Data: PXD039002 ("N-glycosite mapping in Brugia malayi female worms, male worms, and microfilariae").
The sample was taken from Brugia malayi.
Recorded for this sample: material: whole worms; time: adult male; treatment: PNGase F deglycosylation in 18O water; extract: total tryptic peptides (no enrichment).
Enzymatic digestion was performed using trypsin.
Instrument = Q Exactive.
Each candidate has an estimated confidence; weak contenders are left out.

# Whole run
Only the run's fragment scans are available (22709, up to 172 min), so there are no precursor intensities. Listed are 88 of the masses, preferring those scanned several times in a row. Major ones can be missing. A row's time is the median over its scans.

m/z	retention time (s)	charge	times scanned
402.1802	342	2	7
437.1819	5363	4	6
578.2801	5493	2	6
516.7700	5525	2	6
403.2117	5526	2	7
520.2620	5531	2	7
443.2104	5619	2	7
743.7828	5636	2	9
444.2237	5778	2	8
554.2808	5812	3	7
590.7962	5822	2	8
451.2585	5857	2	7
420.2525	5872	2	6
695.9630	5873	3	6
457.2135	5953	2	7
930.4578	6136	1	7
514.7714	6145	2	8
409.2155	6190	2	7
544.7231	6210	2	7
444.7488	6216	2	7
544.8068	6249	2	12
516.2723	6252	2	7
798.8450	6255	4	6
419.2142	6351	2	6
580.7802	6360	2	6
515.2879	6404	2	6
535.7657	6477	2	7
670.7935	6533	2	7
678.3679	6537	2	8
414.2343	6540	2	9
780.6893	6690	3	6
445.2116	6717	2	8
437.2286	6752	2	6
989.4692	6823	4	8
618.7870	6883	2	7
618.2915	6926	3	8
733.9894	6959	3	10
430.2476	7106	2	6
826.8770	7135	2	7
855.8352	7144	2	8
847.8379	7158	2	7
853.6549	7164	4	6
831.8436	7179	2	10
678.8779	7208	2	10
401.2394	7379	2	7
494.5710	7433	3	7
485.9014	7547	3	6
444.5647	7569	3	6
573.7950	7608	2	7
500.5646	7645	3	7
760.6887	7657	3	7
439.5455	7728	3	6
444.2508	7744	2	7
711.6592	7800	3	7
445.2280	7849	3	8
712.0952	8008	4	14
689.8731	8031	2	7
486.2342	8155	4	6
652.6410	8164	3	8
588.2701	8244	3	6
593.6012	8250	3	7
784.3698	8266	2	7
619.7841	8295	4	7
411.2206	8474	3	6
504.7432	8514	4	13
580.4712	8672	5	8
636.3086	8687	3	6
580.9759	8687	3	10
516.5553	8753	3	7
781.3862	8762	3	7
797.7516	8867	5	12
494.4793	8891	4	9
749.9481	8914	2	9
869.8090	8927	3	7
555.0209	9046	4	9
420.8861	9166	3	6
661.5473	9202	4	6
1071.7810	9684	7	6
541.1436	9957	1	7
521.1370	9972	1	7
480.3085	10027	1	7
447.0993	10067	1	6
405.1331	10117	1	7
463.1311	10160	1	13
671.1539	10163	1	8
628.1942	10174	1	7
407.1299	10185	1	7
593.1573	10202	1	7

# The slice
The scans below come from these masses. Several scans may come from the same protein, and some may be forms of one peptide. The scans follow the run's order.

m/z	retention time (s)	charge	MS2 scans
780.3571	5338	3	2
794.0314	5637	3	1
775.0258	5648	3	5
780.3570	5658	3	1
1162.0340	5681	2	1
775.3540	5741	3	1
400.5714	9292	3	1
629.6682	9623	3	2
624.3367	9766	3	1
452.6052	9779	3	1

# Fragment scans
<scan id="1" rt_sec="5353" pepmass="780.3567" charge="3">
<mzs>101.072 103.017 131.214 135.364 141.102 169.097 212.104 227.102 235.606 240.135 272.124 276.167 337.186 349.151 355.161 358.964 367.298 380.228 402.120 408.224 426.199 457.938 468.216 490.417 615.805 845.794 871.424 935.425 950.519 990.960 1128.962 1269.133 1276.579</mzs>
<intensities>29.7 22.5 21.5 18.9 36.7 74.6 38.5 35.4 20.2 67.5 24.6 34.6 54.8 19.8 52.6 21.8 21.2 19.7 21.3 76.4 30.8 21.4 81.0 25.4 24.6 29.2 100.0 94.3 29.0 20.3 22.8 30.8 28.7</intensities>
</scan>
Interpretation: PAPAAPEQAQDEAQPNATM(+15.99)ETR, 0.90
Source protein: BMA-UNC-87, isoform b (Bma-unc-87, A0A5S6PJF5)
Annotation: Q immonium (101.07), a2 (141.10), b2 (169.10), int(APA) (240.14), y2 (276.17), b4 (337.19), int(PEQ) (355.16), a5 (380.23), b5 (408.22), int(APEQ) (426.20), y8²⁺ (468.22), y8-CH4SO (871.42), y8 (935.43), b13 (1276.58)

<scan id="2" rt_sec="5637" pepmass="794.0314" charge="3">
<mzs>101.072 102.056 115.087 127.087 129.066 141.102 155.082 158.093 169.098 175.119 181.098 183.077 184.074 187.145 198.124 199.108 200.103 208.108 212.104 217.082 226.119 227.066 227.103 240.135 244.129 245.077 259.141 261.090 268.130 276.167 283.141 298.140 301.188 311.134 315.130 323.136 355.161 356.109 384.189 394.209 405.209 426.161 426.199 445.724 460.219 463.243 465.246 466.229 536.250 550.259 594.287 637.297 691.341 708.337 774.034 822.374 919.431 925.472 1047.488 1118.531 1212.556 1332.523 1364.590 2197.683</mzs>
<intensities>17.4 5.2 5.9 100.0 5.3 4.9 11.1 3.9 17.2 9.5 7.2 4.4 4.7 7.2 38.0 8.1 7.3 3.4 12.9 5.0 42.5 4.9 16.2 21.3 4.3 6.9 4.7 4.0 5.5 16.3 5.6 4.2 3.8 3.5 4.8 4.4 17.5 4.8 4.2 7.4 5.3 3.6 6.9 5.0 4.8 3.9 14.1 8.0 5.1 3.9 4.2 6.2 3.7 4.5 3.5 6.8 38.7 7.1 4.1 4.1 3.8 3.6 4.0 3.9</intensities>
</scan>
Interpretation: (+57.02)-PAPAAPEQAQDEAQPNATMETR, 0.85
Source protein: BMA-UNC-87, isoform b (Bma-unc-87, A0A5S6PJF5)
Annotation: Q immonium (101.07), E immonium (102.06), a1 (127.09), int(AP-CO) (141.10), b1 (155.08), y1-NH3 (158.09), int(AP) (169.10), y1 (175.12), a2 (198.12), int(PE-CO) (199.11), int(QA) (200.10), b2-H2O (208.11), int(PN) (212.10), int(DE-CO) (217.08), b2 (226.12), int(DE-H2O) (227.07), int(PE) (227.10), int(APA) (240.14), int(DE) (245.08), y2-NH3 (259.14), int(ME) (261.09), y2 (276.17), int(PNA) (283.14), int(APE) (298.14), int(AQD) (315.13), int(PEQ) (355.16), int(PNAT) (384.19), b4 (394.21), y3 (405.21), int(APEQ) (426.20), y8²⁺ (460.22), b5 (465.25), int(PAAPE) (466.23), y4 (536.25), int(PAAPEQ) (594.29), y5 (637.30), b7 (691.34), y6 (708.34), y7 (822.37), y8 (919.43), y9 (1047.49), y10 (1118.53)

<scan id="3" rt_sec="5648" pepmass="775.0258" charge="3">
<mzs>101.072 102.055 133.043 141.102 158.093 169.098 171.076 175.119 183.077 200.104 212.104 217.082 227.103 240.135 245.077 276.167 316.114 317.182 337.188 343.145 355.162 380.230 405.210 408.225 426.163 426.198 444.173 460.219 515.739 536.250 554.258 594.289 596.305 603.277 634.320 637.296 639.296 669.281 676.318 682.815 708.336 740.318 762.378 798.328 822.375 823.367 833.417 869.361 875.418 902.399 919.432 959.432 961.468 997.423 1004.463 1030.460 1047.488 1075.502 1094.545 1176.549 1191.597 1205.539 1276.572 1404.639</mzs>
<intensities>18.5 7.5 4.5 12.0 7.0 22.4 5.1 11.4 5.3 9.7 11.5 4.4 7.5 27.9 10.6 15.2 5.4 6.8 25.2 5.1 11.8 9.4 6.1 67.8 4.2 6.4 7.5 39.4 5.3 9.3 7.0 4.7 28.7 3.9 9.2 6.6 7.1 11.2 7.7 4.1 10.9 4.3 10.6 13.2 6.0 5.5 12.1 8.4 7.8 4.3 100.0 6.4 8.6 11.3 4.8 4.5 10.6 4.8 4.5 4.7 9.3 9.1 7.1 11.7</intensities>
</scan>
Relative to scan 2, this peptide measures about 57.02 Da lighter. The peaks in common include that scan's y3, y4, y5, y6, y7, y8, y8²⁺ and y9. Shifted by that mass: scan 2's b2 to 169.10, b4 to 337.19, b5 to 408.23, b7 to 634.32.
Interpretation: PAPAAPEQAQDEAQPNATMETR, 0.99
Source protein: BMA-UNC-87, isoform b (Bma-unc-87, A0A5S6PJF5)
Annotation: Q immonium (101.07), E immonium (102.06), a2 (141.10), y1-NH3 (158.09), b2 (169.10), y1 (175.12), int(QA) (200.10), int(PN) (212.10), int(DE-CO) (217.08), int(PE) (227.10), int(APA) (240.14), int(DE) (245.08), y2 (276.17), int(DEA) (316.11), b4 (337.19), int(PEQ) (355.16), a5 (380.23), y3 (405.21), b5 (408.23), int(APEQ) (426.20), int(AQDE) (444.17), y8²⁺ (460.22), y9-NH3²⁺ (515.74), y4 (536.25), int(PEQAQ) (554.26), int(PAAPEQ) (594.29), b7 (634.32), y5 (637.30), int(PEQAQD) (669.28), y6 (708.34), b8 (762.38), y7 (822.38), b9 (833.42), y8-NH3 (902.40), y8 (919.43), b10 (961.47), y9-NH3 (1030.46), y9 (1047.49), b12 (1205.54), b13 (1276.57), b14 (1404.64)

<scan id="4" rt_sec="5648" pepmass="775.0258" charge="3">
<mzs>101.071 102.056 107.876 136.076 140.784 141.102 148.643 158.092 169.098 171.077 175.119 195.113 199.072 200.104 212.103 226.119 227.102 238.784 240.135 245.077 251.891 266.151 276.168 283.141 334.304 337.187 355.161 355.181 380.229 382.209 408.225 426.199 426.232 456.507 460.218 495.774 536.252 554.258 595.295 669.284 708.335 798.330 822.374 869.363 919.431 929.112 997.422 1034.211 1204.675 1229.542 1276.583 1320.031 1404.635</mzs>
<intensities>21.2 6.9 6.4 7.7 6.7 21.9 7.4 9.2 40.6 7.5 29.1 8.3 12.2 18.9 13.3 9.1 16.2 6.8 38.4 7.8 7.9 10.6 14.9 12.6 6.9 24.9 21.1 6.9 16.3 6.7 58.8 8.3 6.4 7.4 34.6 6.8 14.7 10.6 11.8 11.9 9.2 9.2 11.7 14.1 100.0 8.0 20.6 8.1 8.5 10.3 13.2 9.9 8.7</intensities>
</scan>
Same precursor as scan 3 and at about the same time. Shared peaks include scan 3's b14, y1, y2, y4, y6, y7, y8 and y8²⁺.
Interpretation: PAPAAPEQAQDEAQPNATMETR, 0.99
Source protein: BMA-UNC-87, isoform b (Bma-unc-87, A0A5S6PJF5)
Annotation: Q immonium (101.07), E immonium (102.06), a2 (141.10), y1-NH3 (158.09), b2 (169.10), y1 (175.12), int(QA) (200.10), int(PN) (212.10), int(QP) (226.12), int(PE) (227.10), int(APA) (240.14), int(DE) (245.08), b3 (266.15), y2 (276.17), int(PNA) (283.14), b4 (337.19), int(PEQ) (355.16), a5 (380.23), b5 (408.23), int(APEQ) (426.20), y8²⁺ (460.22), y4 (536.25), int(PEQAQ) (554.26), int(PEQAQD) (669.28), y6 (708.34), y7 (822.37), y8 (919.43), b13 (1276.58), b14 (1404.64)

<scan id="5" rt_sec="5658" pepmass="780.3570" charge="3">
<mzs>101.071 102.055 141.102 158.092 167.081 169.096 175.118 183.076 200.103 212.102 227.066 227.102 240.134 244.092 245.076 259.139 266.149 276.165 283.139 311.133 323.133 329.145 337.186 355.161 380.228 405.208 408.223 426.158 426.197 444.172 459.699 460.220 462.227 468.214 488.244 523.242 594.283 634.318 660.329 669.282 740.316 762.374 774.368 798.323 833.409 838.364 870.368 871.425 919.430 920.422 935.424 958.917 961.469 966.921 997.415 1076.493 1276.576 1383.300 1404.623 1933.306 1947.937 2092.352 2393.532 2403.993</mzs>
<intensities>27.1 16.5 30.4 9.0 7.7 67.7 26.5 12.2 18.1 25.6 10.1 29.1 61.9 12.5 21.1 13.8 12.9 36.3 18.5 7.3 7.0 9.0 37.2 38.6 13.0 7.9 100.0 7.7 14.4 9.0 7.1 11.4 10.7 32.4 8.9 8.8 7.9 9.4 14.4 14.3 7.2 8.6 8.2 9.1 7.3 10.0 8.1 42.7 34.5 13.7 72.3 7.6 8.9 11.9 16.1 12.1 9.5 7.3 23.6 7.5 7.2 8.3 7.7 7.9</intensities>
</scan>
Same precursor as scan 1, but 5 min later. Shared peaks include scan 1's b2, b4, b5, b13, y2, y8 and y8²⁺.
Interpretation: PAPAAPEQAQDEAQPNATM(+15.99)ETR, 0.99
Source protein: BMA-UNC-87, isoform b (Bma-unc-87, A0A5S6PJF5)
Annotation: Q immonium (101.07), E immonium (102.06), a2 (141.10), y1-NH3 (158.09), b2 (169.10), y1 (175.12), int(QA) (200.10), int(PN) (212.10), int(DE-H2O) (227.07), int(PE) (227.10), int(APA) (240.13), int(QD) (244.09), int(DE) (245.08), y2-NH3 (259.14), b3 (266.15), y2 (276.17), int(PNA) (283.14), int(EQA-H2O) (311.13), int(EQA) (329.15), b4 (337.19), int(PEQ) (355.16), a5 (380.23), y3 (405.21), b5 (408.22), int(APEQ) (426.20), int(AQDE) (444.17), y8-NH3²⁺ (459.70), y8²⁺ (468.21), y4-CH4SO (488.24), y9-H2O²⁺ (523.24), int(PAAPEQ) (594.28), b7 (634.32), y6-CH4SO (660.33), int(PEQAQD) (669.28), b8 (762.37), y7-CH4SO (774.37), b9 (833.41), y7 (838.36), y8-CH4SO (871.43), y8 (935.42), b10 (961.47), b11 (1076.49), b13 (1276.58), b14 (1404.62)

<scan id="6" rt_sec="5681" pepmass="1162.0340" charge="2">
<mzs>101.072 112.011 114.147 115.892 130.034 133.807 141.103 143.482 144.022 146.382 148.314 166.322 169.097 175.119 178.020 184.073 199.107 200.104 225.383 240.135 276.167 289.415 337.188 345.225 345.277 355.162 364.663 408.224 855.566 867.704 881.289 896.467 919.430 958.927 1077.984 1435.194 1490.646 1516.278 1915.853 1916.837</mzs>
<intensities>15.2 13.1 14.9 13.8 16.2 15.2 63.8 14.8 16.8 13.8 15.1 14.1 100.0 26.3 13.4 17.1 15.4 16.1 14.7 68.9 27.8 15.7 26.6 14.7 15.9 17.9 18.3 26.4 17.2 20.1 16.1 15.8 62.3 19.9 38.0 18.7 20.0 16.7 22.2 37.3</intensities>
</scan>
Same neutral mass as scan 3, in a different charge state. Recurring here: scan 3's b2, b4, b5, y1, y2 and y8.
Interpretation: PAPAAPEQAQDEAQPNATMETR, 0.90
Source protein: BMA-UNC-87, isoform b (Bma-unc-87, A0A5S6PJF5)
Annotation: Q immonium (101.07), a2 (141.10), b2 (169.10), y1 (175.12), int(QA) (200.10), int(APA) (240.14), y2 (276.17), b4 (337.19), int(PEQ) (355.16), b5 (408.22), y8 (919.43), y20²⁺ (1077.98), y13 (1490.65), y17 (1915.85)

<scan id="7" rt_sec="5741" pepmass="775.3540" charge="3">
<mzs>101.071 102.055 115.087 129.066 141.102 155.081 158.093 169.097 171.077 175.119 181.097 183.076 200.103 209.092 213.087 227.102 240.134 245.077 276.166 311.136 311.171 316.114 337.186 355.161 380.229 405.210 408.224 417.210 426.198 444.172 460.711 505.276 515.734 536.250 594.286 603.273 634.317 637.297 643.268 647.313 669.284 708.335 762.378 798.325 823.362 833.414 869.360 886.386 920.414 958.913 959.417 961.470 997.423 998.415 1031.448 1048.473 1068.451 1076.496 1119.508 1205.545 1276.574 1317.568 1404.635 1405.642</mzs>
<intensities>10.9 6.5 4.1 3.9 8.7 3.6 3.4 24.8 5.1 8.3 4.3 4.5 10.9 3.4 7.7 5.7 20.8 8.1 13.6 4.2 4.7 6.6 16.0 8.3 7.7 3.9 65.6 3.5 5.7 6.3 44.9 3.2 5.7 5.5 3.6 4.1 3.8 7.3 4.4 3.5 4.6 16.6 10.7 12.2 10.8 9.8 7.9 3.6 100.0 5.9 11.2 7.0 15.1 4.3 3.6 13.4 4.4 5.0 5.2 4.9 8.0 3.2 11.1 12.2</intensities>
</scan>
Relative to scan 3, this peptide measures about 0.98 Da heavier. Shared peaks include scan 3's b13, b14, y1, y2, y3, y4, y5 and y6. Moved by the same mass, divided by the ion's charge: scan 3's y7 to 823.36, y8 to 920.41, y8²⁺ to 460.71, y9 to 1048.47.
Interpretation: PAPAAPEQAQDEAQPN(+0.98)ATMETR, 0.99
Source protein: BMA-UNC-87, isoform b (Bma-unc-87, A0A5S6PJF5)
Annotation: Q immonium (101.07), E immonium (102.06), a2 (141.10), y1-NH3 (158.09), b2 (169.10), y1 (175.12), int(QA) (200.10), int(PE-H2O) (209.09), int(PN(+0.98)) (213.09), int(PE) (227.10), int(APA) (240.13), int(DE) (245.08), y2 (276.17), int(APAA) (311.17), int(DEA) (316.11), b4 (337.19), int(PEQ) (355.16), a5 (380.23), y3 (405.21), b5 (408.22), int(APEQ) (426.20), int(AQDE) (444.17), y8²⁺ (460.71), b6 (505.28), y9-H2O²⁺ (515.73), y4 (536.25), int(PAAPEQ) (594.29), b7 (634.32), y5 (637.30), int(PEQAQD) (669.28), y6 (708.34), b8 (762.38), y7 (823.36), b9 (833.41), y8 (920.41), y17²⁺ (958.91), y17²⁺+i (959.42), b10 (961.47), y9-NH3 (1031.45), y9 (1048.47), b11 (1076.50), y10 (1119.51), b12 (1205.55), b13 (1276.57), b14 (1404.64), b14+i (1405.64)

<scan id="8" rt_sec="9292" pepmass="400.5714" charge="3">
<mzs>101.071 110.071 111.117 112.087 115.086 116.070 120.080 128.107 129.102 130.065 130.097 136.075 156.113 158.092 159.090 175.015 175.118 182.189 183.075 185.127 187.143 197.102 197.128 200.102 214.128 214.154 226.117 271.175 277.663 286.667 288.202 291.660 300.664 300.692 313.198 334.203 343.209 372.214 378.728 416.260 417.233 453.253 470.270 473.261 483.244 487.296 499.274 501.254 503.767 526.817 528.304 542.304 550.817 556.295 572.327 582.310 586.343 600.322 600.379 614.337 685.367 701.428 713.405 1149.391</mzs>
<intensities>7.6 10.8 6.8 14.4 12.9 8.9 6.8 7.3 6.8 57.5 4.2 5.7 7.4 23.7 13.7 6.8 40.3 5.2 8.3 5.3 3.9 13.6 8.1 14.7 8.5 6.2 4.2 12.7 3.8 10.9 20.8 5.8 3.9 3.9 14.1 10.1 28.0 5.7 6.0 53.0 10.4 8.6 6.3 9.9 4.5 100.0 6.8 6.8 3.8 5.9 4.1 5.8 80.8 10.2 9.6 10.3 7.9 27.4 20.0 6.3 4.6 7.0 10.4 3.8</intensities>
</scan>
Interpretation: VGRWTLAQLR, 0.99
Source protein: BMA-UNC-87, isoform b (Bma-unc-87, A0A5S6PJF5)
Annotation: Q immonium (101.07), R-NH3 immonium (112.09), a2 (129.10), y1-NH3 (158.09), W immonium (159.09), y1 (175.12), int(LA) (185.13), int(AQ) (200.10), int(GR) (214.13), y2-NH3 (271.18), y2 (288.20), b5-H2O²⁺ (291.66), b5²⁺ (300.66), y5²⁺ (300.69), b3 (313.20), y3 (416.26), y4-NH3 (470.27), y4 (487.30), b4 (499.27), int(GRWT) (501.25), y9-NH3²⁺ (542.30), y9²⁺ (550.82), a5 (572.33), b5-H2O (582.31), b5 (600.32), y5 (600.38), y6 (701.43), b6 (713.41)

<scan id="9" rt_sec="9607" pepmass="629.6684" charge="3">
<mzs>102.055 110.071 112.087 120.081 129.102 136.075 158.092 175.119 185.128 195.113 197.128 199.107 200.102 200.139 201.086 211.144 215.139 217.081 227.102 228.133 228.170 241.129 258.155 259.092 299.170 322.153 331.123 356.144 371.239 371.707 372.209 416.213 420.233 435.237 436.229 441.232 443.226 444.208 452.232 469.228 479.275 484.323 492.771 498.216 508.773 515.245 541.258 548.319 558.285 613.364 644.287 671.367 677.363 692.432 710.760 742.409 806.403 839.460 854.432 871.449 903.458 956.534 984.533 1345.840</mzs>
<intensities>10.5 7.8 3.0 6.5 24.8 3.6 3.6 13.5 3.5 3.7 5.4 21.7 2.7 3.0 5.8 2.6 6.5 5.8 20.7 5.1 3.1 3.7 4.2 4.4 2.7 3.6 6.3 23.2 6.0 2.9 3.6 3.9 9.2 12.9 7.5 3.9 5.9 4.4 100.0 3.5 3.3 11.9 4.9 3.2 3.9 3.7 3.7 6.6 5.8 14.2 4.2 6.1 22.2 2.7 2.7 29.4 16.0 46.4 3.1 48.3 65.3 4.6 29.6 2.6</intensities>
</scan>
Interpretation: VKSENLAEIPEEILM(+15.99)R, 0.99
Source protein: BMA-UNC-87, isoform b (Bma-unc-87, A0A5S6PJF5)
Annotation: E immonium (102.06), R-NH3 immonium (112.09), y1-NH3 (158.09), y1 (175.12), int(LA) (185.13), int(PE-CO) (199.11), int(NL-CO) (200.14), int(AE) (201.09), b2-NH3 (211.14), int(SE) (217.08), int(PE) (227.10), int(NL) (228.13), b2 (228.17), y2-CH4SO (258.16), int(EE) (259.09), int(NLA) (299.17), y2 (322.15), int(SEN) (331.12), int(PEE) (356.14), y3-CH4SO (371.24), b7²⁺ (371.71), y7-CH4SO²⁺ (420.23), y3 (435.24), b8²⁺ (436.23), y7-H2O²⁺ (443.23), int(SENL) (444.21), y7²⁺ (452.23), int(EIPE) (469.23), y4-CH4SO (484.32), b9²⁺ (492.77), y8²⁺ (508.77), b5-NH3 (541.26), y4 (548.32), b5 (558.29), y5-CH4SO (613.36), b6 (671.37), y5 (677.36), b7 (742.41), y6 (806.40), y7-CH4SO (839.46), b8-NH3 (854.43), b8 (871.45), y7 (903.46), a9 (956.53), b9 (984.53)

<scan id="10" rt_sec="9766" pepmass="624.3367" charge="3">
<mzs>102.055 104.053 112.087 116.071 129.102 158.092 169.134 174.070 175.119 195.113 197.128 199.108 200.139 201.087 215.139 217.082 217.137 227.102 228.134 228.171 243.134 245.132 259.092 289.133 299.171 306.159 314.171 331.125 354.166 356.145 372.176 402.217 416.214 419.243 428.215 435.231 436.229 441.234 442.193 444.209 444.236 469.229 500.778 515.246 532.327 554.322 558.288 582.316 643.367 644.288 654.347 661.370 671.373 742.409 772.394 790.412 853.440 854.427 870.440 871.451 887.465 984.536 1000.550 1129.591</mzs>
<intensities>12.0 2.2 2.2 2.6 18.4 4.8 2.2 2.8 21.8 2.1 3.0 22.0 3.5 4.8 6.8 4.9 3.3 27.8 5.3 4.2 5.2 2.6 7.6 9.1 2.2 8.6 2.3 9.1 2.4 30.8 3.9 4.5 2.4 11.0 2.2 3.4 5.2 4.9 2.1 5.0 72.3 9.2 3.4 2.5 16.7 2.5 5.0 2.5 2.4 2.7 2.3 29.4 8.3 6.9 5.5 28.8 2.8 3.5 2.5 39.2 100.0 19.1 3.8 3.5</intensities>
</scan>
Compared with scan 9, the neutral mass is about 16.00 Da lighter. Shared peaks include that scan's b2, b5, b6, b7, b8, b8²⁺, b9 and y1. Moved by the same mass: scan 9's y2 to 306.16, y3 to 419.24, y4 to 532.33, y5 to 661.37, y6 to 790.41.
Interpretation: VKSENLAEIPEEILMR, 0.98
Source protein: BMA-UNC-87, isoform b (Bma-unc-87, A0A5S6PJF5)
Annotation: E immonium (102.06), M immonium (104.05), R-NH3 immonium (112.09), y1-NH3 (158.09), y1 (175.12), int(PE-CO) (199.11), int(NL-CO) (200.14), int(AE) (201.09), int(EI-CO) (215.14), int(SE) (217.08), int(LM-CO) (217.14), int(PE) (227.10), int(NL) (228.13), b2 (228.17), int(EI) (243.13), int(LM) (245.13), int(EE) (259.09), y2-NH3 (289.13), int(NLA) (299.17), y2 (306.16), int(LAE) (314.17), int(SEN) (331.13), int(EEI-H2O) (354.17), int(PEE) (356.15), int(EEI) (372.18), y3-NH3 (402.22), y3 (419.24), int(ENLA) (428.22), y7-H2O²⁺ (435.23), b8²⁺ (436.23), int(SENL) (444.21), y7²⁺ (444.24), int(EIPE) (469.23), y8²⁺ (500.78), y4 (532.33), b5 (558.29), int(PEEIL) (582.32), b6-NH3 (654.35), y5 (661.37), b6 (671.37), b7 (742.41), y6 (790.41), b8-H2O (853.44), b8-NH3 (854.43), y7-NH3 (870.44), b8 (871.45), y7 (887.47), b9 (984.54), y8 (1000.55), y9 (1129.59)

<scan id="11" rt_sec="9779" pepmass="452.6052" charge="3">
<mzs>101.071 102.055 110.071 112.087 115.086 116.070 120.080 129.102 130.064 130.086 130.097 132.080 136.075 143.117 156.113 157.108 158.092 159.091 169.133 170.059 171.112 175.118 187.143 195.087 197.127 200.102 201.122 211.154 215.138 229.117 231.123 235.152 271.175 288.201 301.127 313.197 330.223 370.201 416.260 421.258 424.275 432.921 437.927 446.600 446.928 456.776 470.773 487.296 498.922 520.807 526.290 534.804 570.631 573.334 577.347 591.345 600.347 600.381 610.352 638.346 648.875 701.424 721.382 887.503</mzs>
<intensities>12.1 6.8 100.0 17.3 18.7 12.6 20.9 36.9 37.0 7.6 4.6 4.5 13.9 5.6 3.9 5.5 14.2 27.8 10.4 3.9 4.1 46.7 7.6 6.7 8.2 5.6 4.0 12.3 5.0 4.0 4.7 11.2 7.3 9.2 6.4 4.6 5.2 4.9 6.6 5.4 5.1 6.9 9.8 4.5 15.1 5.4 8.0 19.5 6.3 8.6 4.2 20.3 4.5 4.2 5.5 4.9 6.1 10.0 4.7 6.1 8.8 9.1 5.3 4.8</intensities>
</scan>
Compared with scan 8, this peptide measures about 156.10 Da heavier. Recurring here: that scan's y1, y2, y3, y4, y5 and y6.
Interpretation: RVGRWTLAQLR, 0.99
Source protein: BMA-UNC-87, isoform b (Bma-unc-87, A0A5S6PJF5)
Annotation: Q immonium (101.07), R-NH3 immonium (112.09), b2-NH3²⁺ (120.08), y1-H2O (157.11), y1-NH3 (158.09), W immonium (159.09), y1 (175.12), b4²⁺ (235.15), y2-NH3 (271.18), y2 (288.20), b3 (313.20), b6-NH3²⁺ (370.20), y3 (416.26), precursor-H2O³⁺ (446.60), precursor-NH3³⁺ (446.93), b8²⁺ (470.77), y4 (487.30), b9-NH3²⁺ (526.29), b9²⁺ (534.80), b10²⁺ (591.35), y10²⁺ (600.35), y5 (600.38), b5-NH3 (638.35), y6 (701.42), y7 (887.50)

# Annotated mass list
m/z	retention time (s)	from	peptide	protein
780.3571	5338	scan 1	PAPAAPEQAQDEAQPNATM(+15.99)ETR	Bma-unc-87
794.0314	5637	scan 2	(+57.02)-PAPAAPEQAQDEAQPNATMETR	Bma-unc-87
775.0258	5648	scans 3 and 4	PAPAAPEQAQDEAQPNATMETR	Bma-unc-87
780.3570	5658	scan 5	PAPAAPEQAQDEAQPNATM(+15.99)ETR	Bma-unc-87
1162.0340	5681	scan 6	PAPAAPEQAQDEAQPNATMETR	Bma-unc-87
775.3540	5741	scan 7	PAPAAPEQAQDEAQPN(+0.98)ATMETR	Bma-unc-87
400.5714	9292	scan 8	VGRWTLAQLR	Bma-unc-87
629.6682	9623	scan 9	VKSENLAEIPEEILM(+15.99)R	Bma-unc-87
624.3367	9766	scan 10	VKSENLAEIPEEILMR	Bma-unc-87
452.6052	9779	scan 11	RVGRWTLAQLR	Bma-unc-87

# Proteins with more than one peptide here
- Scans 1, 2, 3, 4, 5, 6, 7, 8, 9, 10 and 11: 4 peptides of BMA-UNC-87, isoform b (Bma-unc-87, A0A5S6PJF5). These scans cover residues 2-23, 32-42 and 76-91 of its 376 residues.